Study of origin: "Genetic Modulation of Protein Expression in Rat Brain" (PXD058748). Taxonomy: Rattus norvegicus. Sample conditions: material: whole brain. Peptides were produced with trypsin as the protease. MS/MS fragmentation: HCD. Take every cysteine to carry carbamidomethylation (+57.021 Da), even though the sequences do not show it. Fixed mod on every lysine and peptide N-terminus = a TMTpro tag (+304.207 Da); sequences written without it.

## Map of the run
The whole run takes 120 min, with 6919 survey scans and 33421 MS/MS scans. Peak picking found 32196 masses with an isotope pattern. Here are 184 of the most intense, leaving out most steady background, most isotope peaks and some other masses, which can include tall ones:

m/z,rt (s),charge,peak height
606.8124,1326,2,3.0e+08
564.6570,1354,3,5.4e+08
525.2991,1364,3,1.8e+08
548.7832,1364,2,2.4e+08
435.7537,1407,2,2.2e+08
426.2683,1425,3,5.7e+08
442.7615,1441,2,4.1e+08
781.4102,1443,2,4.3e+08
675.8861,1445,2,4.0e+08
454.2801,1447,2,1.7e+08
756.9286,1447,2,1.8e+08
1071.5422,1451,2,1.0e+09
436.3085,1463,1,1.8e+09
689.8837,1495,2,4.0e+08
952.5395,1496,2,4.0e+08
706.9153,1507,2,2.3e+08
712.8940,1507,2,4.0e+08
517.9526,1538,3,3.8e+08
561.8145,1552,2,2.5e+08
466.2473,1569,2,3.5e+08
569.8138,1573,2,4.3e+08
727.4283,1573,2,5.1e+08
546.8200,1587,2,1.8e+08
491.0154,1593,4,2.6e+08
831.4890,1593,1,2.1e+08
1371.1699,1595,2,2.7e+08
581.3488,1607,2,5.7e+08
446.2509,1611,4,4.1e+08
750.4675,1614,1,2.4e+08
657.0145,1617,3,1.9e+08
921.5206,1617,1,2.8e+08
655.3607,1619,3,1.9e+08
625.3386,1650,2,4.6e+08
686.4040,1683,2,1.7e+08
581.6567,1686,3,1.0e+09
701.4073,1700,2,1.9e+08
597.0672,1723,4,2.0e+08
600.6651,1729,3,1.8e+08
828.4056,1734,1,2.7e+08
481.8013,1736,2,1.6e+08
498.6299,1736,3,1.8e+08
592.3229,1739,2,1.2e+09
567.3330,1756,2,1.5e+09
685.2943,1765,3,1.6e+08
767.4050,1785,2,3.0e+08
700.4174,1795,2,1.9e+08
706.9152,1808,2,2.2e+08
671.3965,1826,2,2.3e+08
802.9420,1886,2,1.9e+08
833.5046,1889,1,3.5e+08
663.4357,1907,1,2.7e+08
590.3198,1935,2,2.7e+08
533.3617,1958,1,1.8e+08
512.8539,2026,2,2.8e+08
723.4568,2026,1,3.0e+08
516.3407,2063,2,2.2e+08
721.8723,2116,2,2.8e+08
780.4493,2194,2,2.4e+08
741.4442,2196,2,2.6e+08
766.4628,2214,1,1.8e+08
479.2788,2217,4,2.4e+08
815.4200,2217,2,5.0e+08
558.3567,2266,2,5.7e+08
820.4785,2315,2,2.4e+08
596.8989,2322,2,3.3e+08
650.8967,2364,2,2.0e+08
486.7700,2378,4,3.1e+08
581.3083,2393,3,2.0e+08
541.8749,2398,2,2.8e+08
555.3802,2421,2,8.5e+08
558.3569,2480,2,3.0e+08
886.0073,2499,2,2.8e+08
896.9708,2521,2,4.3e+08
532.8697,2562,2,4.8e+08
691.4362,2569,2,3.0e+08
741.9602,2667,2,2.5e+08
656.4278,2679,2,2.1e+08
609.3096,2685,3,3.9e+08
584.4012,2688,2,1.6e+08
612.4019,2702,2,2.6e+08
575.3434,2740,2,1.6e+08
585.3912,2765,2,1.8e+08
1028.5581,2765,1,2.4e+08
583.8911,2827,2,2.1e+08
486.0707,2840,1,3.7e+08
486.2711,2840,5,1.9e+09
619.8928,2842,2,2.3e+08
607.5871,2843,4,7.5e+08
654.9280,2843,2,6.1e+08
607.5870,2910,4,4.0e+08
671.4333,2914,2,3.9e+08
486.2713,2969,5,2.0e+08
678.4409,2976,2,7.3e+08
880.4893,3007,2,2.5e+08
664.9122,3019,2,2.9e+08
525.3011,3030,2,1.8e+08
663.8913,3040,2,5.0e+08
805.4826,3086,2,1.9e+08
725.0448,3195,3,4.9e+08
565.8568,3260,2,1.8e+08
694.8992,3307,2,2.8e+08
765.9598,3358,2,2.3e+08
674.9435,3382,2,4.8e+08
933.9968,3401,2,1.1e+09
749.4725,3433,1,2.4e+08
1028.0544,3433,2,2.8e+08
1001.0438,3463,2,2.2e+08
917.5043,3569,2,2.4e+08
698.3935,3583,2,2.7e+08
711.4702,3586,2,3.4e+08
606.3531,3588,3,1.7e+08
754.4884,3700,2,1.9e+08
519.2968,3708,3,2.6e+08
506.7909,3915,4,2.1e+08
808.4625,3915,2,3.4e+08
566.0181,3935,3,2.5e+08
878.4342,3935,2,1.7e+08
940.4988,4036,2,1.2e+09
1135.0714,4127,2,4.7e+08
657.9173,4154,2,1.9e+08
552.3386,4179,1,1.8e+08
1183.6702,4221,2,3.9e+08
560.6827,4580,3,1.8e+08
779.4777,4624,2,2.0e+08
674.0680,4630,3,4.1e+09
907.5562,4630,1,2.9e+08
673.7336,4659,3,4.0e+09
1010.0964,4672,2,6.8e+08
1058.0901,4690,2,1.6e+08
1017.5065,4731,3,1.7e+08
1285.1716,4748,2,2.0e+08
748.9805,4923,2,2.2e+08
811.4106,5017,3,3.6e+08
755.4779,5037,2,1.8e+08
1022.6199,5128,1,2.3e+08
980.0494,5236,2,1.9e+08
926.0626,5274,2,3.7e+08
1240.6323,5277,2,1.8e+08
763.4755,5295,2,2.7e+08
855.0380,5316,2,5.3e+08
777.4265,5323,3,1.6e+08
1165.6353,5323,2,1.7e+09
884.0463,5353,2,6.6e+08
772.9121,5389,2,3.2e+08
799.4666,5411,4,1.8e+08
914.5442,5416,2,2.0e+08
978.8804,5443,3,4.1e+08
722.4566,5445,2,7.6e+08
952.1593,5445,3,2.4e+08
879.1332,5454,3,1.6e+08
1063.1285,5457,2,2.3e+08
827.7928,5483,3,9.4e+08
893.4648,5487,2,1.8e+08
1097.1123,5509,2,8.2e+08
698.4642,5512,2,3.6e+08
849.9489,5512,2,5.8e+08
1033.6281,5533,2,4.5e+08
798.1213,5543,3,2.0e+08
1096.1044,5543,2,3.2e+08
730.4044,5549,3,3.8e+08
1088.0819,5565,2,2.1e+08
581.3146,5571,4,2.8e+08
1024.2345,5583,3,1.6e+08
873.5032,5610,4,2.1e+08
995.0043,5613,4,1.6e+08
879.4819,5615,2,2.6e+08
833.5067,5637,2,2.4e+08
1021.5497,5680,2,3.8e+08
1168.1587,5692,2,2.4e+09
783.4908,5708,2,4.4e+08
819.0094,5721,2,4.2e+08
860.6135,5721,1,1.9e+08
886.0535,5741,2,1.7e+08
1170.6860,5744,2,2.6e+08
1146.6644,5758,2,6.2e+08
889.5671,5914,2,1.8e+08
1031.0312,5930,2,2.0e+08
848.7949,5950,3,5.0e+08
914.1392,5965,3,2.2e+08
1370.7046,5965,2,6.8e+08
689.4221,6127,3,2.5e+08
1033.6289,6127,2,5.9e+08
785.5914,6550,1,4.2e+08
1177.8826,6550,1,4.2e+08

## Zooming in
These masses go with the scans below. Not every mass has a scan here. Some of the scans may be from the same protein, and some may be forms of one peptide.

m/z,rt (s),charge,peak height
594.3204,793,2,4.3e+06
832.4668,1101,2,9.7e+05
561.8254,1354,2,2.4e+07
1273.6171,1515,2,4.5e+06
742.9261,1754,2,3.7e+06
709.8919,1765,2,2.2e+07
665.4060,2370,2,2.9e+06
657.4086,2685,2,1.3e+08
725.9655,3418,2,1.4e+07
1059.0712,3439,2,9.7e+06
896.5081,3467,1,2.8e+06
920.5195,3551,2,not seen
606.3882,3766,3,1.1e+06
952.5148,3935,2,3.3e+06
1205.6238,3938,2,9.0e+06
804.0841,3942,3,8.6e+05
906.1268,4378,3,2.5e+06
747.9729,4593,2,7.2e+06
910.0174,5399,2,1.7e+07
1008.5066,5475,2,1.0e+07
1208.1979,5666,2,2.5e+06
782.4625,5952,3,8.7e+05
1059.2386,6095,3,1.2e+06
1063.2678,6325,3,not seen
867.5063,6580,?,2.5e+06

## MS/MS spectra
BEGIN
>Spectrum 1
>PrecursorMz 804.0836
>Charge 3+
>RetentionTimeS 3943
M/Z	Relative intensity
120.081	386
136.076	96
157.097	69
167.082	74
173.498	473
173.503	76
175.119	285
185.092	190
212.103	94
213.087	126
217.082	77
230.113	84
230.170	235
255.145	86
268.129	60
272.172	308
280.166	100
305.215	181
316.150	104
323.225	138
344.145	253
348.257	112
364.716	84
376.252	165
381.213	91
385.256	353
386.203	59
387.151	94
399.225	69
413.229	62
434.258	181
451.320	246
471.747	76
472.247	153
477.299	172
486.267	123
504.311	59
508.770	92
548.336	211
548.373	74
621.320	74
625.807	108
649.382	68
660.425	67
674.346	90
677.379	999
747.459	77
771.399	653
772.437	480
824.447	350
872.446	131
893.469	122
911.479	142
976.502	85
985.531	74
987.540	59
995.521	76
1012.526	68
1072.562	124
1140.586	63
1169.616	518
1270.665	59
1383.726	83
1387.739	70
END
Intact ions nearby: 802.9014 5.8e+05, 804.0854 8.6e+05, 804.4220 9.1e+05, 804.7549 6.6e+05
Proposed sequence: ATAEFSTQTPSLTPSSDIPR 0.99
Peak annotations: {"b4": 677.379, "y7": 771.399, "y11": 1169.616, "imm F": 120.081, "y3": 385.256, "b5": 824.447, "y2": 272.172, "y1": 175.119, "b3": 548.336, "internal-PS": 185.092, "tag ion": 305.215, "b2": 477.299, "b1": 376.252, "b6": 911.479, "y8": 872.446, "y10": 1072.562, "b6-18": 893.469, "a1": 348.257, "internal-SDI": 316.150, "internal-TQ-18": 212.103, "internal-PSSD": 387.151, "y6": 674.346, "y2-17": 255.145, "internal-TQ": 230.113, "internal-PS-18": 167.082, "y9": 985.531, "internal-TPSL": 399.225, "internal-PS-28": 157.097, "a4": 649.382, "b7": 1012.526, "b8": 1140.586, "y7^2+": 386.203, "y12": 1270.665}

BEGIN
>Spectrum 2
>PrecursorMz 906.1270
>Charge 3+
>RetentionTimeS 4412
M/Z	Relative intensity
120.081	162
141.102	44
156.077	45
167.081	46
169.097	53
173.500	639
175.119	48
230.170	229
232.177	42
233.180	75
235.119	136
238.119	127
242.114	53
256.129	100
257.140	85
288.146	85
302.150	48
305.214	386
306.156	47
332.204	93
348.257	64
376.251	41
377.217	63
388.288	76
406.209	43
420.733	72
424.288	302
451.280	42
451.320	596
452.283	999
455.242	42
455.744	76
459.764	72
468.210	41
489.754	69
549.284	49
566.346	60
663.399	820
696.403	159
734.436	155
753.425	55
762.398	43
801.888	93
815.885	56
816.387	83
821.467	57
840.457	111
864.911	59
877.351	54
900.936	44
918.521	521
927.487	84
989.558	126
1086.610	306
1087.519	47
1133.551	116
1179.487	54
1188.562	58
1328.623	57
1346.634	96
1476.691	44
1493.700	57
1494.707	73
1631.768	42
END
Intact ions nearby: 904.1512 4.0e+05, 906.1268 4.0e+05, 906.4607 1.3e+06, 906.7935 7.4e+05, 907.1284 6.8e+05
Proposed sequence: FPFGSSCTGTFHPAPSAPDK 0.99
Peak annotations: {"b1": 452.283, "y3": 663.399, "y1": 451.320, "y6": 918.521, "tag ion": 305.214, "y8": 1086.610, "a1": 424.288, "imm F": 120.081, "b3": 696.403, "y4": 734.436, "internal-HP": 235.119, "internal-APS-18": 238.119, "y7": 989.558, "b5": 840.457, "internal-APS": 256.129, "b10": 1346.634, "y3^2+": 332.204, "b6": 927.487, "b12^2+ 13C": 816.387, "b11 13C": 1494.707, "y6^2+": 459.764, "y2": 566.346, "b8": 1188.562, "b10-18": 1328.623, "y5": 821.467, "b11": 1493.700, "b12^2+": 815.885, "b4": 753.425, "internal-PA": 169.097, "internal-PFG": 302.150, "internal-HPA": 306.156, "b7": 1087.519, "internal-PA-28": 141.102, "internal-PSAPD": 468.210}

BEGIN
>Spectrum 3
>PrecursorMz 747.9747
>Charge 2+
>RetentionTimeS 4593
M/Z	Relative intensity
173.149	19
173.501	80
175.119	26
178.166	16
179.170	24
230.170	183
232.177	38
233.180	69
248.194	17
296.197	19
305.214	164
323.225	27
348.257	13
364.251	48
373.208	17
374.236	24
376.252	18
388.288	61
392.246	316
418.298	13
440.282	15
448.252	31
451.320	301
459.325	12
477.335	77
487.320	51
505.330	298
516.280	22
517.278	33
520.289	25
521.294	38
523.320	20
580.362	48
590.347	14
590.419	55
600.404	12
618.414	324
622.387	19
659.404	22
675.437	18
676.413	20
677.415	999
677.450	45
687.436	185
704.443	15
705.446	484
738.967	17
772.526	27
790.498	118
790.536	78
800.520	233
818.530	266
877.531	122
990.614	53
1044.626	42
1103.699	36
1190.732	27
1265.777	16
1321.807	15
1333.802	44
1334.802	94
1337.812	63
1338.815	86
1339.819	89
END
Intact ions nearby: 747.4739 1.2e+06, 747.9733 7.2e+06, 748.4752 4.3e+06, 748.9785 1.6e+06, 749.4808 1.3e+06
Proposed sequence: SLLSLPEK 0.99
Peak annotations: {"y3": 677.415, "b4": 705.446, "b3": 618.414, "b1": 392.246, "y1": 451.320, "b2": 505.330, "b5": 818.530, "b5-18": 800.520, "b4-18": 687.436, "tag ion": 305.214, "y5": 877.531, "y4": 790.498, "a5": 790.536, "a2": 477.335, "a3": 590.419, "y6": 990.614, "b2-18": 487.320, "a1": 364.251, "y2": 580.362, "a4": 677.450, "b7": 1044.626, "y7": 1103.699, "y3-18": 659.404, "parent-18^2+": 738.967, "b3-18": 600.404}

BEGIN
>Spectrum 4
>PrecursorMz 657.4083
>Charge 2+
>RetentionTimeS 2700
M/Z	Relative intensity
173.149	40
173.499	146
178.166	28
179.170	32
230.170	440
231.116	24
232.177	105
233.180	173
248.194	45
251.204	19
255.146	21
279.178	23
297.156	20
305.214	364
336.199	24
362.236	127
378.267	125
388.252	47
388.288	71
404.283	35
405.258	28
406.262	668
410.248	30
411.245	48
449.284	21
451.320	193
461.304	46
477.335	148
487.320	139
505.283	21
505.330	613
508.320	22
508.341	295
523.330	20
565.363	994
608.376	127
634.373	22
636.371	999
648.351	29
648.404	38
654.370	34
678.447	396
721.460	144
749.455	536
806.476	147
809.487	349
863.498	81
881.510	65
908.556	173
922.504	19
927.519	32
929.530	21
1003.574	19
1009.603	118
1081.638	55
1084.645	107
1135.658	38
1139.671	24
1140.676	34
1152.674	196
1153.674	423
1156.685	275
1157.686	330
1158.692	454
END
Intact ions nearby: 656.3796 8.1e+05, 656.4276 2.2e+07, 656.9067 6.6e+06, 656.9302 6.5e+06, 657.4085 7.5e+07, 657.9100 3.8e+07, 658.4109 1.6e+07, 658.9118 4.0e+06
Proposed sequence: TVMIGGK 0.99
Peak annotations: {"b3": 636.371, "y3": 565.363, "b1": 406.262, "b2": 505.330, "b4": 749.455, "y4": 678.447, "tag ion": 305.214, "y5": 809.487, "y2": 508.341, "y1": 451.320, "y6": 908.556, "a2": 477.335, "b5": 806.476, "a4": 721.460, "b2-18": 487.320, "a3": 608.376, "a1": 378.267, "b6": 863.498, "parent-18^2+": 648.404, "internal-VM": 231.116}

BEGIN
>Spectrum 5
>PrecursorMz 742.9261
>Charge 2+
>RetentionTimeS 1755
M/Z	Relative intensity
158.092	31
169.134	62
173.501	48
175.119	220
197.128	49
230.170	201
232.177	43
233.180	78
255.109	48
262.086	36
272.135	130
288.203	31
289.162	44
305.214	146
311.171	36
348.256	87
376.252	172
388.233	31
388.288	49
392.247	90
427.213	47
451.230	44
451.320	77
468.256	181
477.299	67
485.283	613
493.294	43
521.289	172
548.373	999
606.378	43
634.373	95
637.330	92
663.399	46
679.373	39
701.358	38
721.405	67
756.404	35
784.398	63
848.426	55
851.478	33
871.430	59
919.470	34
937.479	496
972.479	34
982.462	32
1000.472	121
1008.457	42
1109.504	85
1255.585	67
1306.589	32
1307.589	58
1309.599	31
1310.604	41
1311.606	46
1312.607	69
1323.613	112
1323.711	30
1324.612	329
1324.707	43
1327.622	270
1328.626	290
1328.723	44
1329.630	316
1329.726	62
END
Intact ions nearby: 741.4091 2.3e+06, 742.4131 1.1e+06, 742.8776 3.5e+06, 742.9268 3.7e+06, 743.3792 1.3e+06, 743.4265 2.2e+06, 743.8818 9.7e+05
Proposed sequence: SELSTDPK 0.99
Peak annotations: {"y2": 548.373, "b6": 937.479, "b2": 521.289, "tag ion": 305.214, "b3": 634.373, "b1": 392.247, "y1": 451.320, "b4": 721.405, "y3": 663.399, "a3": 606.378, "a2": 493.294, "b6-18": 919.470, "y5": 851.478}

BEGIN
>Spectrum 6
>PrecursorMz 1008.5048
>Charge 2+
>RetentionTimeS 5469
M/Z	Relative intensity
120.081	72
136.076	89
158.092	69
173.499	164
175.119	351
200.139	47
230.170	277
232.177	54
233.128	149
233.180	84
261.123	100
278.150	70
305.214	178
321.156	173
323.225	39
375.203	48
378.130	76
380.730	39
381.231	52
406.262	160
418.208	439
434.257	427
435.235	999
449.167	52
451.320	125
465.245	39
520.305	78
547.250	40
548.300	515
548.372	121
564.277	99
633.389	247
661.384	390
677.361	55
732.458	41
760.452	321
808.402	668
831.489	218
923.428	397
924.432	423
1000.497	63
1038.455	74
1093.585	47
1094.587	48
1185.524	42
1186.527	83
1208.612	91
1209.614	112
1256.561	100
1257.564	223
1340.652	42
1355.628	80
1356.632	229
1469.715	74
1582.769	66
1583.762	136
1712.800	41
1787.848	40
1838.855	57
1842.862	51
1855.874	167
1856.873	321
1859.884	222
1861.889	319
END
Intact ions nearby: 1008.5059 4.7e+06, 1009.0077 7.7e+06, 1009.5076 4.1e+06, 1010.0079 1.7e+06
Proposed sequence: ENIVAFDDMIEPYR 0.99
Peak annotations: {"y3": 435.235, "y6": 808.402, "b2": 548.300, "y3-17": 418.208, "b1": 434.257, "y7 13C": 924.432, "y7": 923.428, "b3": 661.384, "y1": 175.119, "b4": 760.452, "a3": 633.389, "b5": 831.489, "tag ion": 305.214, "y2-17": 321.156, "a1": 406.262, "internal-PY-28": 233.128, "b8 13C": 1209.614, "y10": 1256.561, "internal-PY": 261.123, "y4": 564.277, "b8": 1208.612, "imm Y": 136.076, "y11": 1355.628, "a2": 520.305, "internal-FDD": 378.130, "y8": 1038.455, "imm F": 120.081, "y1-17": 158.092, "y13": 1582.769, "y5": 677.361, "internal-AFDD": 449.167, "b7 13C": 1094.587, "b7": 1093.585, "y9": 1185.524, "a4": 732.458, "y4-17": 547.250}

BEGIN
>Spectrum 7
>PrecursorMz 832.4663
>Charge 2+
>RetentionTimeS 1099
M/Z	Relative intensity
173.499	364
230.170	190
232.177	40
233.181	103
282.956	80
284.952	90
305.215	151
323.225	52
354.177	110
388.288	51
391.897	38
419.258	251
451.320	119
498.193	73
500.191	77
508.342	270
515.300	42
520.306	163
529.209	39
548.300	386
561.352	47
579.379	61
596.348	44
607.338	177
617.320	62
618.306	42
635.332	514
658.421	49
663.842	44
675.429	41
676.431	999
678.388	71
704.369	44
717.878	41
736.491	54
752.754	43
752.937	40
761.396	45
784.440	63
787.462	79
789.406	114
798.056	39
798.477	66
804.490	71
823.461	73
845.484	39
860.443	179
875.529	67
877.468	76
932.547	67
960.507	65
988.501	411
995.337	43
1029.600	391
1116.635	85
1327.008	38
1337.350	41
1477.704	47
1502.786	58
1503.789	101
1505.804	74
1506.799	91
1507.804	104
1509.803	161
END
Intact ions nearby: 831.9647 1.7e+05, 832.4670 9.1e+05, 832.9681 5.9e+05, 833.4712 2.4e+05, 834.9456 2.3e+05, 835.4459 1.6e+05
Proposed sequence: NESPGAQPAGK 0.99
Peak annotations: {"y4": 676.431, "b3": 635.332, "b7": 988.501, "y8": 1029.600, "b2": 548.300, "y2": 508.342, "b1": 419.258, "b6": 860.443, "a3": 607.338, "a2": 520.306, "tag ion": 305.215, "y1": 451.320, "b5": 789.406, "internal-PGAQ": 354.177, "y9": 1116.635, "y5-17": 787.462, "parent-18^2+": 823.461, "y5": 804.490, "y6": 875.529, "y7": 932.547, "a7": 960.507, "b3-18": 617.320, "y3": 579.379, "y4-18": 658.421, "b3-17": 618.306, "y8^2+": 515.300}

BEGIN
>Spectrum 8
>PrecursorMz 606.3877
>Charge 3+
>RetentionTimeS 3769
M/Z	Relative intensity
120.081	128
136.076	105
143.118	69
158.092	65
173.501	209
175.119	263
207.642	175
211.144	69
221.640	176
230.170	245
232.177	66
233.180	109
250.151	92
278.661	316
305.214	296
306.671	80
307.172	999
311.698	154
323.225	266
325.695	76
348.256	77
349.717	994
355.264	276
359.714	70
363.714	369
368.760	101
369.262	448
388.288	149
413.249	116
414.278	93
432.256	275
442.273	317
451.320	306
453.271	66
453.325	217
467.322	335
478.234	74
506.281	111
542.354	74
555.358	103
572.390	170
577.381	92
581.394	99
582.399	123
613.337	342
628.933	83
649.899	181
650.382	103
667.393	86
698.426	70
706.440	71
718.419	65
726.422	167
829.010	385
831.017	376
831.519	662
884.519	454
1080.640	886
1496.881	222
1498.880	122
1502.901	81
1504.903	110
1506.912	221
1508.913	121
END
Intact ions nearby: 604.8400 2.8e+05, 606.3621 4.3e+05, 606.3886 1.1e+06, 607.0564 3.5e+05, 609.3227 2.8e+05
Proposed sequence: KPVPLIESGIR 0.99
Peak annotations: {"y10": 1080.640, "y8": 884.519, "b1^2+": 369.262, "b3^2+": 467.322, "tag ion": 305.214, "y4": 432.256, "y1": 175.119, "b5^2+": 572.390, "b6^2+": 628.933, "internal-PLIE": 453.271, "y1-17": 158.092}

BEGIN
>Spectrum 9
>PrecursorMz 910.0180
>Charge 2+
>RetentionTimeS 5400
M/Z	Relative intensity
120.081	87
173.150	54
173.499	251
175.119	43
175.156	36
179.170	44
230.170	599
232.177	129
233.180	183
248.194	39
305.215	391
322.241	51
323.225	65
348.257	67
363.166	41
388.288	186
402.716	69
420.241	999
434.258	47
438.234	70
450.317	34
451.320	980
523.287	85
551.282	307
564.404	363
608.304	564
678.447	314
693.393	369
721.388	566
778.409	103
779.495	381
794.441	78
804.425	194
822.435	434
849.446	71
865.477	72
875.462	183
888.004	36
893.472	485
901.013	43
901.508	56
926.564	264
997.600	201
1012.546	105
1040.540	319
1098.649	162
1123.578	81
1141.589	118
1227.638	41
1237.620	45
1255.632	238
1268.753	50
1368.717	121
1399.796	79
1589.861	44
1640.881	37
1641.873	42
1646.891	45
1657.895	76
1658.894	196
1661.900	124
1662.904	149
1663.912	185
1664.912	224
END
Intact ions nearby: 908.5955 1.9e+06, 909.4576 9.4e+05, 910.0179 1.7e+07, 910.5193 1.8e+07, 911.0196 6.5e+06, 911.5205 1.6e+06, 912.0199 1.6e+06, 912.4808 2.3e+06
Proposed sequence: DMGLTAFTNLK 0.99
Peak annotations: {"b1": 420.241, "y1": 451.320, "b4": 721.388, "b3": 608.304, "b6": 893.472, "b5": 822.435, "tag ion": 305.215, "y4": 779.495, "a4": 693.393, "y2": 564.404, "b7": 1040.540, "y3": 678.447, "b2": 551.282, "y5": 926.564, "b9": 1255.632, "y6": 997.600, "b5-18": 804.425, "b6-18": 875.462, "y7": 1098.649, "b10": 1368.717, "b8": 1141.589, "a7": 1012.546, "imm F": 120.081, "a2": 523.287, "b8-18": 1123.578, "y10": 1399.796, "a5": 794.441, "a6": 865.477, "parent-17^2+": 901.508, "y9": 1268.753, "b9-18": 1237.620, "parent-18^2+": 901.013, "internal-FTN": 363.166, "a9": 1227.638}

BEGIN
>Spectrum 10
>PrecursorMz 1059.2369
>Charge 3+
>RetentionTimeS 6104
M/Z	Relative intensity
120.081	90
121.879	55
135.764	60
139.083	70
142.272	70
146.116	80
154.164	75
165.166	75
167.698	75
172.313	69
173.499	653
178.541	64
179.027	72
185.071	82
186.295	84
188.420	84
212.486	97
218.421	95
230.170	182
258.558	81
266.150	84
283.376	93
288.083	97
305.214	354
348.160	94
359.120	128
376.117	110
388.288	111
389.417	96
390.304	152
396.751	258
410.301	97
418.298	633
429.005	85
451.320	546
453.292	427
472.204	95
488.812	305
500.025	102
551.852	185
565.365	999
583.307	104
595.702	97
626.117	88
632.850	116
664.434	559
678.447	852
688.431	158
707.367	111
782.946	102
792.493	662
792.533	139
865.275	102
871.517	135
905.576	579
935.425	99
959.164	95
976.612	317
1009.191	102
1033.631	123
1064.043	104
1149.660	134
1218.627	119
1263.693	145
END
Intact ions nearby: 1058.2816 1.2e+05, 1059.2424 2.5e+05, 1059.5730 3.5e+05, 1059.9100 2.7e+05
Proposed sequence: LFVQLAGDDMEVSATELM[Oxidation]NILNK 0.60 or LFVQLAGDDM[Oxidation]EVSATELMNILNK 0.35
Peak annotations for the leading candidate: {"b2": 565.365, "y3": 678.447, "b4": 792.493, "b1": 418.298, "b5": 905.576, "b3": 664.434, "y1": 451.320, "y5^2+": 453.292, "tag ion": 305.214, "b6": 976.612, "a1": 390.304, "b9": 1263.693, "internal-AGDD": 359.120, "b7": 1033.631, "internal-DME": 376.117, "internal-GDD": 288.083, "imm F": 120.081}

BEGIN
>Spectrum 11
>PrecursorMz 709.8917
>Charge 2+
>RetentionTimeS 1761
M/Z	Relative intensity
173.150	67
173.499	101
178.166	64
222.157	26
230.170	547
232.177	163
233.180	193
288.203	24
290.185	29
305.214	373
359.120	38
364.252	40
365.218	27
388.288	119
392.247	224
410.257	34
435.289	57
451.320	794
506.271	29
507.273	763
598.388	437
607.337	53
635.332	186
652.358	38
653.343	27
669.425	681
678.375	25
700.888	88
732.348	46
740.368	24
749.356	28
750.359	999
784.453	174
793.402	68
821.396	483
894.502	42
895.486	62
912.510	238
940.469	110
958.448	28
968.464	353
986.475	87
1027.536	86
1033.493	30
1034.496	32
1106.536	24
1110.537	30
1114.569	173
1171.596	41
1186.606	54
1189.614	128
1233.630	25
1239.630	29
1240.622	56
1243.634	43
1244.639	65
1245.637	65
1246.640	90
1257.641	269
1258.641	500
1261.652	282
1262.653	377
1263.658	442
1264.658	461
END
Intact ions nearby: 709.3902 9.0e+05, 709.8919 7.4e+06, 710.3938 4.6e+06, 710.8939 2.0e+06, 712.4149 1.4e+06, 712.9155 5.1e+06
Proposed sequence: SDQDAFK 0.99
Peak annotations: {"b4": 750.359, "y1": 451.320, "b2": 507.273, "y3": 669.425, "b5": 821.396, "y2": 598.388, "tag ion": 305.214, "b6": 968.464, "y5": 912.510, "b1": 392.247, "b3": 635.332, "y4": 784.453, "a6": 940.469, "parent-18^2+": 700.888, "y6": 1027.536, "a5": 793.402, "y5-17": 895.486, "a3": 607.337, "b4-18": 732.348, "y5-18": 894.502, "a1": 364.252, "internal-DQD": 359.120}

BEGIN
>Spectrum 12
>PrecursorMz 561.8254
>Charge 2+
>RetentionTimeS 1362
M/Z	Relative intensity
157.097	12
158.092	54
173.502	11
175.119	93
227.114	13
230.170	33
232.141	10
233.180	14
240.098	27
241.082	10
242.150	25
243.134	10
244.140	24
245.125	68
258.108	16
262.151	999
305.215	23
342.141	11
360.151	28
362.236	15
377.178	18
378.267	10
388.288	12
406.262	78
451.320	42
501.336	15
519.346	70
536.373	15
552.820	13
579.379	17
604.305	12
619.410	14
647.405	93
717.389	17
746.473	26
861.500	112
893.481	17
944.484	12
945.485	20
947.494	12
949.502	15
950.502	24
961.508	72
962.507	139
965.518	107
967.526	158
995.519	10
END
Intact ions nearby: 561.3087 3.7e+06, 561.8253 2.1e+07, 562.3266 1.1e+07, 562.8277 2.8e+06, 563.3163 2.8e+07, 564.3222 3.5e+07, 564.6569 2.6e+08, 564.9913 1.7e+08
Proposed sequence: TLQVDSR 0.98
Peak annotations: {"y2": 262.151, "b5": 861.500, "y1": 175.119, "b3": 647.405, "b1": 406.262, "b2": 519.346, "y2-17": 245.125, "y1-17": 158.092, "y3-17": 360.151, "b4": 746.473, "internal-LQ": 242.150, "y2-18": 244.140, "tag ion": 305.215, "y3": 377.178, "y6": 717.389, "b2-18": 501.336, "a3": 619.410, "parent-18^2+": 552.820, "y5": 604.305, "a1": 378.267}

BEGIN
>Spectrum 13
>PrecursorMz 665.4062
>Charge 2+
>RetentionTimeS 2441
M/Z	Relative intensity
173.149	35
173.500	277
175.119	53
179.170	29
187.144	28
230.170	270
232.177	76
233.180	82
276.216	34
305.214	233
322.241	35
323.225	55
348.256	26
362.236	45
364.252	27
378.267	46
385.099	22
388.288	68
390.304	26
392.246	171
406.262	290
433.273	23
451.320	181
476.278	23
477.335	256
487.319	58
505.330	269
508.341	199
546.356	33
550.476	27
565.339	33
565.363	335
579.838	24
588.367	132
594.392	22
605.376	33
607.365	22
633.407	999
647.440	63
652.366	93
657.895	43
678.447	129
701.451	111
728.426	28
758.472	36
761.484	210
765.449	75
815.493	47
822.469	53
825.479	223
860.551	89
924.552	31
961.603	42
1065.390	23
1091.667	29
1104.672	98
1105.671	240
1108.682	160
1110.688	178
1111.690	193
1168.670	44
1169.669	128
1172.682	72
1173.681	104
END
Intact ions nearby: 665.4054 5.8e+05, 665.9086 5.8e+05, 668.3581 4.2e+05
Compared with scan 4, this peptide measures about 16.00 Da heavier. The peaks in common include scan 4's b1, b2, y1, y2, y3 and y4. Shifted by that mass: that scan's b3 to 652.366, b4 to 765.449, b5 to 822.469, y5 to 825.479, y6 to 924.552.
Proposed sequence: TVM[Oxidation]IGGK 0.99
Peak annotations: {"parent-64^2+": 633.407, "y3": 565.363, "b1": 406.262, "b2": 505.330, "a2": 477.335, "tag ion": 305.214, "y5": 825.479, "y5-64": 761.484, "y2": 508.341, "y1": 451.320, "b3-64": 588.367, "y4": 678.447, "b4-64": 701.451, "b3": 652.366, "y6-64": 860.551, "b4": 765.449, "b2-18": 487.319, "b5": 822.469, "b6-64": 815.493, "a1": 378.267, "b5-64": 758.472, "y6": 924.552}

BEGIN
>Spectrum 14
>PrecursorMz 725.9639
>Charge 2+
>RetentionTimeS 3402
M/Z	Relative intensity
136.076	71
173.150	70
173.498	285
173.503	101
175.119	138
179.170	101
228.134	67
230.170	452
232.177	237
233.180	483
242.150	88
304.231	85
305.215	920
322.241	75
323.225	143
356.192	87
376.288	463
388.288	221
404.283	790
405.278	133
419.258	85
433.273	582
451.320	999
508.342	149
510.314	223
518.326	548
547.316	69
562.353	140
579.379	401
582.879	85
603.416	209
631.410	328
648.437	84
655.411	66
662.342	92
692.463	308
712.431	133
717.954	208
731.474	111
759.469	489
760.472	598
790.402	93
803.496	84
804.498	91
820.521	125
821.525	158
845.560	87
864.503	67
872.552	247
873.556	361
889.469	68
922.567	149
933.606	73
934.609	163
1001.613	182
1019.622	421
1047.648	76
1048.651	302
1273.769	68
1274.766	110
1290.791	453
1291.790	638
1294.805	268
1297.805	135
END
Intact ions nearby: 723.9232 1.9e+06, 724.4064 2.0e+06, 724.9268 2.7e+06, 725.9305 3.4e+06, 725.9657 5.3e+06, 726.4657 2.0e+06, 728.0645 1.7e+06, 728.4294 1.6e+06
Proposed sequence: VNLQLAGK 0.70 or VNQLLAGK 0.05
Peak annotations for the leading candidate: {"y1": 451.320, "tag ion": 305.215, "b1": 404.283, "b2": 518.326, "b4": 759.469, "a1": 376.288, "y3": 579.379, "b3": 631.410, "y4": 692.463, "b5": 872.552, "a3": 603.416, "y2": 508.342, "y3-17": 562.353, "y5": 820.521, "a4": 731.474, "internal-LAG": 242.150, "internal-NLQ": 356.192, "y5-17": 803.496, "y7": 1047.648, "y6": 933.606}

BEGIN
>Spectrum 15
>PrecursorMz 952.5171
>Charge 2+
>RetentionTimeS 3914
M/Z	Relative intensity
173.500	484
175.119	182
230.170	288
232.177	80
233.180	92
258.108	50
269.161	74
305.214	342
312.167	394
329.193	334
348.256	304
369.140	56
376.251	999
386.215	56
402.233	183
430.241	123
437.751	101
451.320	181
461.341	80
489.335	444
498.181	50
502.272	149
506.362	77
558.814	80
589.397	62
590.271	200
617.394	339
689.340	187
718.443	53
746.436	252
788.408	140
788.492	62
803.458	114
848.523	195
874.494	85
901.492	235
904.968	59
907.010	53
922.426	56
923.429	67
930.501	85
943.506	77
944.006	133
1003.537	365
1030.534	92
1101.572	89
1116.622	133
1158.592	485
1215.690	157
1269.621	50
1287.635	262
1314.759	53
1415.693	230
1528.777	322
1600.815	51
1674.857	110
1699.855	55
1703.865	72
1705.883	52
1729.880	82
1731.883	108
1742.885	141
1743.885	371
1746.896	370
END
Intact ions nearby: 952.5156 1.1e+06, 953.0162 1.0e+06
Proposed sequence: ALQEGAEIVVCTPGR 0.99
Peak annotations: {"b1": 376.251, "y11": 1158.592, "b2": 489.335, "y3-17": 312.167, "b7": 1003.537, "tag ion": 305.214, "b3": 617.394, "y3": 329.193, "y14": 1528.777, "a1": 348.256, "y12": 1287.635, "b4": 746.436, "y8": 901.492, "y13": 1415.693, "y5": 590.271, "y6": 689.340, "y1": 175.119, "b9": 1215.690, "y7": 788.408, "b8": 1116.622, "parent-17^2+": 944.006, "y4": 430.241, "b5": 803.458, "y9": 1030.534, "y10": 1101.572, "b6": 874.494, "a2": 461.341, "parent-18^2+": 943.506, "a3": 589.397, "b10": 1314.759, "a4": 718.443, "internal-QE": 258.108, "y12-18": 1269.621}

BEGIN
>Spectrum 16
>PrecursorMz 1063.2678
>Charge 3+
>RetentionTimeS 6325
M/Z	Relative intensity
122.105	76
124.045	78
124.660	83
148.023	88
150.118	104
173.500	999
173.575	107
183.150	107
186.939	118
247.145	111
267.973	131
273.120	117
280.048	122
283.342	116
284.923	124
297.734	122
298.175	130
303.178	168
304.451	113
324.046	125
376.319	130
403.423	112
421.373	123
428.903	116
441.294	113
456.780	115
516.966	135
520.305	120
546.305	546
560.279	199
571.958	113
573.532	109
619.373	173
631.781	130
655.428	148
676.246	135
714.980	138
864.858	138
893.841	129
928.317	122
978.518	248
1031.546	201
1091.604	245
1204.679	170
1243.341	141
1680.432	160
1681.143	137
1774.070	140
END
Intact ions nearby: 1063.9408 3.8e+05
Proposed sequence: SGAVSTGNILLSPLSVATALSALSLGAEQR 0.90
Peak annotations: {"b8": 978.518, "b9": 1091.604, "y10": 1031.546, "y5": 560.279, "b4": 619.373, "b10": 1204.679, "y2": 303.178, "b3": 520.305}

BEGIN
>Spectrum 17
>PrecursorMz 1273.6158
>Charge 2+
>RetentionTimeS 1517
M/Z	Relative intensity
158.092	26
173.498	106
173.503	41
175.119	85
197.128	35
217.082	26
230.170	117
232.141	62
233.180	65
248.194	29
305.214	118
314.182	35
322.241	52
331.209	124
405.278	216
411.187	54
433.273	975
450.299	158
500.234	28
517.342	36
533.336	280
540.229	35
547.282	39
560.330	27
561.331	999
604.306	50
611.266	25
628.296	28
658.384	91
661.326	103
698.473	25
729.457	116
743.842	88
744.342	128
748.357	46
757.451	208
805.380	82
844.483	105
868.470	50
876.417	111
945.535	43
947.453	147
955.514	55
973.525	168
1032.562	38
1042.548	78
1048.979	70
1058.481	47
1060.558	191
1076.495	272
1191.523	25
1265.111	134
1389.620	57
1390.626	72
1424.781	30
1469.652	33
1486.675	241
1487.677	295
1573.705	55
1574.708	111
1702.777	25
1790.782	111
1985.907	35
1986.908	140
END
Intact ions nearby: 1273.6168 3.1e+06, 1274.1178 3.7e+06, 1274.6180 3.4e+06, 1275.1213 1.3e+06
Proposed sequence: QQPVSESPPTDEAAGSGGSEVGR 0.99
Peak annotations: {"b2": 561.331, "b1": 433.273, "y16 13C": 1487.677, "a2": 533.336, "y12": 1076.495, "y16": 1486.675, "a1": 405.278, "b4": 757.451, "b7": 1060.558, "b6": 973.525, "y11": 947.453, "parent-17^2+": 1265.111, "y16^2+ 13C": 744.342, "y3": 331.209, "tag ion": 305.214, "a4": 729.457, "y10": 876.417, "b5": 844.483, "y7": 661.326, "b3": 658.384, "y16^2+": 743.842, "y1": 175.119, "y9": 805.380, "b7-18": 1042.548, "y15 13C": 1390.626, "y22-17^2+": 1048.979, "y2": 232.141, "y15": 1389.620, "y17": 1573.705, "b6-18": 955.514, "internal-ESPP": 411.187, "y6": 604.306, "y12-18": 1058.481, "y8": 748.357, "a6": 945.535, "y5": 547.282, "a7": 1032.562, "y21": 1985.907, "y3-17": 314.182, "internal-PPTDE": 540.229, "internal-PV": 197.128, "y16-17": 1469.652, "internal-PVSES": 500.234, "y1-17": 158.092, "internal-SE": 217.082, "internal-PPTDEA": 611.266, "y13": 1191.523}

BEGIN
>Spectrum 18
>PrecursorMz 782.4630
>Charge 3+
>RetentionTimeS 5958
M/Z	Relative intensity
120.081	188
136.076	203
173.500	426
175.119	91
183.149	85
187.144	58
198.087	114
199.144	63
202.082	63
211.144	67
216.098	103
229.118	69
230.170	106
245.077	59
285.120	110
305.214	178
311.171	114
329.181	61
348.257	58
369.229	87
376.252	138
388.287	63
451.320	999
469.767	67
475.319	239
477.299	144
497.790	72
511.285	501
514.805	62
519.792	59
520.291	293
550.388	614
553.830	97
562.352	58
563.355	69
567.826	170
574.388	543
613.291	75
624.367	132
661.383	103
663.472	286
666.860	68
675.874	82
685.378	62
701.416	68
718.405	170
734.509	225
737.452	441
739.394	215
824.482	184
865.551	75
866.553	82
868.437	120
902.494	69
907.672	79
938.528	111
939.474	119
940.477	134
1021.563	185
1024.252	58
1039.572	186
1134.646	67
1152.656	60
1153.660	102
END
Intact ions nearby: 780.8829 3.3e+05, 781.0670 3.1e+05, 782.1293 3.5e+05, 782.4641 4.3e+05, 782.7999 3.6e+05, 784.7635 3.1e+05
Proposed sequence: AVVYSNTIQSIMAIVK 0.99
Peak annotations: {"y1": 451.320, "y2": 550.388, "b3": 574.388, "b4": 737.452, "y3": 663.472, "b2": 475.319, "y4": 734.509, "imm Y": 136.076, "b7": 1039.572, "b7-18": 1021.563, "b5": 824.482, "tag ion": 305.214, "b1": 376.252, "internal-NT-18": 198.087, "internal-NTI-18": 311.171, "b6": 938.528, "internal-NT": 216.098, "y5 13C": 866.553, "y5": 865.551, "b8-18": 1134.646, "internal-SN": 202.082, "internal-VV": 199.144, "internal-NTI": 329.181, "b8": 1152.656, "a1": 348.257}

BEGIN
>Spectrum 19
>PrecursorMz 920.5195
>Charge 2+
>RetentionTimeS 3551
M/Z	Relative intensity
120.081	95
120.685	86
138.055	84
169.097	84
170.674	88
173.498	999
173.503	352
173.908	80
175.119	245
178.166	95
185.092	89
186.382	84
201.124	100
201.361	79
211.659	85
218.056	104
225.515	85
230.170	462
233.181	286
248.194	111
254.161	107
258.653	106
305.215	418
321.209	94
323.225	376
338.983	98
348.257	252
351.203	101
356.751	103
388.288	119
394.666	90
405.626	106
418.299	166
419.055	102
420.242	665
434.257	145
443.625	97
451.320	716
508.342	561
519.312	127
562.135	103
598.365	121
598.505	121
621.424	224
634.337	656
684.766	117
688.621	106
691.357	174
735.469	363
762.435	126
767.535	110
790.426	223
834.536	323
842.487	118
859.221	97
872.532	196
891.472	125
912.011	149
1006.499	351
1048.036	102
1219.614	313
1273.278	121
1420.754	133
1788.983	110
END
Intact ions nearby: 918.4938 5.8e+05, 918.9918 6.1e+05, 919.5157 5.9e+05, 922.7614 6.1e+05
Proposed sequence: DVDGVTDVNLGK 0.99
Peak annotations: {"y1": 451.320, "b1": 420.242, "b3": 634.337, "y2": 508.342, "tag ion": 305.215, "y4": 735.469, "b7": 1006.499, "y5": 834.536, "b9": 1219.614, "y3": 621.424, "b5": 790.426, "b4": 691.357, "parent-17^2+": 912.011, "b2": 519.312, "a5": 762.435, "b6": 891.472}

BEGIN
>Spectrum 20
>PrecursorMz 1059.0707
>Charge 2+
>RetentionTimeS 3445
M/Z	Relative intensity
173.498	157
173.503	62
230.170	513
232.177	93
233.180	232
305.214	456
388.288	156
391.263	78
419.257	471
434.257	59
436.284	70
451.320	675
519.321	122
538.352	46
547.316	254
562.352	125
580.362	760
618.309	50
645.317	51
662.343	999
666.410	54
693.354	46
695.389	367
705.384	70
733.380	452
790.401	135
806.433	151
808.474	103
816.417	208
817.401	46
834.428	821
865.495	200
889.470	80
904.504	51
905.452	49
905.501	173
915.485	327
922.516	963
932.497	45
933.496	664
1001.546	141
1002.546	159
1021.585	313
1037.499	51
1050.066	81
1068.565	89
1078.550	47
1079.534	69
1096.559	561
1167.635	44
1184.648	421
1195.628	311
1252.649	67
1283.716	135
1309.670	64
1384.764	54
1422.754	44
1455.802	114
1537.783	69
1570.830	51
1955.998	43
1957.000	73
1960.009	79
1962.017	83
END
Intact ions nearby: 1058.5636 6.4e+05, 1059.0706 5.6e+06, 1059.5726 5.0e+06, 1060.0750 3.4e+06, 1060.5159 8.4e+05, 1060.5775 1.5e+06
Proposed sequence: NQDATVYVGGLDEK 0.99
Peak annotations: {"b3": 662.343, "y6": 922.516, "b5": 834.428, "y2": 580.362, "y1": 451.320, "b6": 933.496, "b7": 1096.559, "b1": 419.257, "tag ion": 305.214, "b4": 733.380, "y8": 1184.648, "y3": 695.389, "b6-18": 915.485, "y7": 1021.585, "b8": 1195.628, "b2": 547.316, "b5-18": 816.417, "y5": 865.495, "a6": 905.501, "a5": 806.433, "y9": 1283.716, "y2-18": 562.352, "a2": 519.321, "y11": 1455.802, "y4": 808.474, "a7": 1068.565, "parent-18^2+": 1050.066, "a1": 391.263, "a4": 705.384, "b7-17": 1079.534, "b12": 1537.783, "b9": 1252.649, "b10": 1309.670, "y10": 1384.764, "b3-17": 645.317, "y12": 1570.830, "y6-18": 904.504, "b7-18": 1078.550, "b5-17": 817.401, "a8": 1167.635, "b11": 1422.754}

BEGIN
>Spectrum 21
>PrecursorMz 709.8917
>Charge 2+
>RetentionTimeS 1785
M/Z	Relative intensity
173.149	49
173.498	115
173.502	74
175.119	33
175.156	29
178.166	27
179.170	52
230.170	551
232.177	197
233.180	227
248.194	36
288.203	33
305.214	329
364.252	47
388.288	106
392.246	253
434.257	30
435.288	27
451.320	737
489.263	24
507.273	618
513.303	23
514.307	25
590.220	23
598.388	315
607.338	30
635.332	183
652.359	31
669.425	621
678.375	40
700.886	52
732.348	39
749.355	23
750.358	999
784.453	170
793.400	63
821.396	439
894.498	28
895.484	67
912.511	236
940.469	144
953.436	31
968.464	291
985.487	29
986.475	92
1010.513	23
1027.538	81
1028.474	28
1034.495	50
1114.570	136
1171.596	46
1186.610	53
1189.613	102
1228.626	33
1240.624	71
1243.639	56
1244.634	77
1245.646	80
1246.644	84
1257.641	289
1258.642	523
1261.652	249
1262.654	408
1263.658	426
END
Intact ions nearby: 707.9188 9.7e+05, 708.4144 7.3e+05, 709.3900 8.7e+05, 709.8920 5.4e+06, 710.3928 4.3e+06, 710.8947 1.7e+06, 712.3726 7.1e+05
Same precursor as scan 11 and at about the same time. Shared peaks include that scan's b5, b6, y1, y2, y3, y4, y5 and y6.
Proposed sequence: SDQDAFK 0.99
Peak annotations: {"b4": 750.358, "y1": 451.320, "y3": 669.425, "b2": 507.273, "b5": 821.396, "tag ion": 305.214, "y2": 598.388, "b6": 968.464, "b1": 392.246, "y5": 912.511, "b3": 635.332, "y4": 784.453, "a6": 940.469, "y6": 1027.538, "y5-17": 895.484, "a5": 793.400, "parent-18^2+": 700.886, "a1": 364.252, "b4-18": 732.348, "a3": 607.338, "y5-18": 894.498, "b2-18": 489.263, "y6-17": 1010.513}

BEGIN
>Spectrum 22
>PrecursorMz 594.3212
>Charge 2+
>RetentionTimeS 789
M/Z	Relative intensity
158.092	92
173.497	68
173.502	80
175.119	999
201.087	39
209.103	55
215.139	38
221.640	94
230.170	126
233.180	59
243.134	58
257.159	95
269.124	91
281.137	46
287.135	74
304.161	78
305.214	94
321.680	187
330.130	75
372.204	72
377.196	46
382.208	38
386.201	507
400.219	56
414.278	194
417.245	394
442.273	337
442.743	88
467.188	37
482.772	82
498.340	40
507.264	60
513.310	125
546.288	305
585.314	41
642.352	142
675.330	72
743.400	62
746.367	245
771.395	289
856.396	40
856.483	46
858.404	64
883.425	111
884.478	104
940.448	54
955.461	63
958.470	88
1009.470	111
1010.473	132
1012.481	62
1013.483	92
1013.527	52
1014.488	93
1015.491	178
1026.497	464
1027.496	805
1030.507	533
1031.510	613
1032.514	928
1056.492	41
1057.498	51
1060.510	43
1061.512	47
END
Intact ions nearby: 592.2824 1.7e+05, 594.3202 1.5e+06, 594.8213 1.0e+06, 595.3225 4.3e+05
Proposed sequence: HAEELER 0.99
Peak annotations: {"y1": 175.119, "b4^2+": 386.201, "y3": 417.245, "b1": 442.273, "y4": 546.288, "b4": 771.395, "y6": 746.367, "a1": 414.278, "b3": 642.352, "b2": 513.310, "b5": 884.478, "tag ion": 305.214, "y1-17": 158.092, "b5^2+": 442.743, "y2": 304.161, "internal-AEE": 330.130, "y2-17": 287.135, "y5": 675.330, "a4": 743.400, "b6^2+": 507.264, "internal-EL": 243.134, "y3-17": 400.219, "b6": 1013.527, "a5": 856.483, "b4-18^2+": 377.196, "parent-18^2+": 585.314, "internal-AE": 201.087, "internal-EL-28": 215.139}

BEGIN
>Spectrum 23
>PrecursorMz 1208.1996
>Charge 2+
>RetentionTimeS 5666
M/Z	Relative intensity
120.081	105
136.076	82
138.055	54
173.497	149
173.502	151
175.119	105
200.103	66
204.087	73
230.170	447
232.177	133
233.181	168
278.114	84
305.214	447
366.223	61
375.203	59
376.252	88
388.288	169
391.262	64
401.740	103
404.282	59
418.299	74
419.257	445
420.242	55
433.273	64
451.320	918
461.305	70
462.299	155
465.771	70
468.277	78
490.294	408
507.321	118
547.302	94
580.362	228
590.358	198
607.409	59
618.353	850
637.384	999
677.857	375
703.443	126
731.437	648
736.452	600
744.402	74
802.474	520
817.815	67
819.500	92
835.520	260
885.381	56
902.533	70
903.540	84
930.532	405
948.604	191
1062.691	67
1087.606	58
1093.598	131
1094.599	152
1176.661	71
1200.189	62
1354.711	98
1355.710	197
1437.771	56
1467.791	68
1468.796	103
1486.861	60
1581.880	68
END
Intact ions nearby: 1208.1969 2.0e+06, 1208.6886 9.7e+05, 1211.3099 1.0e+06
Proposed sequence: NAQLAQYNFILVVGEK 0.99
Peak annotations: {"y3": 637.384, "y1": 451.320, "b3": 618.353, "b4": 731.437, "y4": 736.452, "b5": 802.474, "tag ion": 305.214, "b1": 419.257, "b2": 490.294, "b6": 930.532, "y5": 835.520, "y2": 580.362, "a3": 590.358, "y6": 948.604, "a2": 462.299, "b7 13C": 1094.599, "b7": 1093.598, "a4": 703.443, "imm F": 120.081, "b10 13C": 1468.796, "b9": 1354.711, "internal-YN": 278.114, "imm Y": 136.076, "a6": 902.533, "b10": 1467.791, "internal-AQ": 200.103, "a1": 391.262, "internal-NFI": 375.203}

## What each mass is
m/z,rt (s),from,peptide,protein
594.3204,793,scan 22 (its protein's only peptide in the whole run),HAEELER,Srp68 (rests on one peptide)
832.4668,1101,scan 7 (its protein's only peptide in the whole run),NESPGAQPAGK,Rgs3 (rests on one peptide)
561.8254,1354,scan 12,TLQVDSR,Bsn
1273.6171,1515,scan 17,QQPVSESPPTDEAAGSGGSEVGR,Eif3b
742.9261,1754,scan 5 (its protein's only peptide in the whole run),SELSTDPK,Srrm2 (rests on one peptide)
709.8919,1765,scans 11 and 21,SDQDAFK,Slc12a2
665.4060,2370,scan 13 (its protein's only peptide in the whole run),TVM[Oxidation]IGGK,Pygb (rests on one peptide)
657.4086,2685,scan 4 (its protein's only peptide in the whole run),TVMIGGK,Pygb (rests on one peptide)
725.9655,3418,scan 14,VNLQLAGK (uncertain),-
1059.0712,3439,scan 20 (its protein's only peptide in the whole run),NQDATVYVGGLDEK,Sf3b4 (rests on one peptide)
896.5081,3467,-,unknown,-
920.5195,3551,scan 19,DVDGVTDVNLGK,Mthfd1l
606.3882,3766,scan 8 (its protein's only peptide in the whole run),KPVPLIESGIR,Thumpd3 (rests on one peptide)
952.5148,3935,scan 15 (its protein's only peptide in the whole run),ALQEGAEIVVCTPGR,Ddx42 (rests on one peptide)
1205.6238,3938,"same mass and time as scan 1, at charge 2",ATAEFSTQTPSLTPSSDIPR,Bsn
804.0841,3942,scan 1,ATAEFSTQTPSLTPSSDIPR,Bsn
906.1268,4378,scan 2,FPFGSSCTGTFHPAPSAPDK,Bsn
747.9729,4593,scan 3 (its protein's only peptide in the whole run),SLLSLPEK,Ccar1 (rests on one peptide)
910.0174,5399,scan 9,DMGLTAFTNLK,Mug1 (or a close relative)
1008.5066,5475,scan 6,ENIVAFDDMIEPYR,Slc12a2
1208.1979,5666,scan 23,NAQLAQYNFILVVGEK,Tars1
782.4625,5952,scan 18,AVVYSNTIQSIMAIVK,Gnai2
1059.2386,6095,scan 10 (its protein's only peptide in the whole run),LFVQLAGDDMEVSATELM[Oxidation]NILNK (site uncertain),Capns1 (rests on one peptide)
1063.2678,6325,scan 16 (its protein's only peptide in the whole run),SGAVSTGNILLSPLSVATALSALSLGAEQR,Serpinf1 (rests on one peptide)
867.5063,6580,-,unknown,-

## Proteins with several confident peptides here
- Scans 1, 2 and 12: 3 peptides of Protein bassoon (Bsn, O88778). These scans cover residues 125-131, 1493-1512 and 1900-1919 of its 3938 residues.
- Scans 6, 11 and 21: 2 peptides of Solute carrier family 12 member 2 (Slc12a2, E9PTX9). These scans cover residues 951-957 and 1090-1103 of its 1203 residues.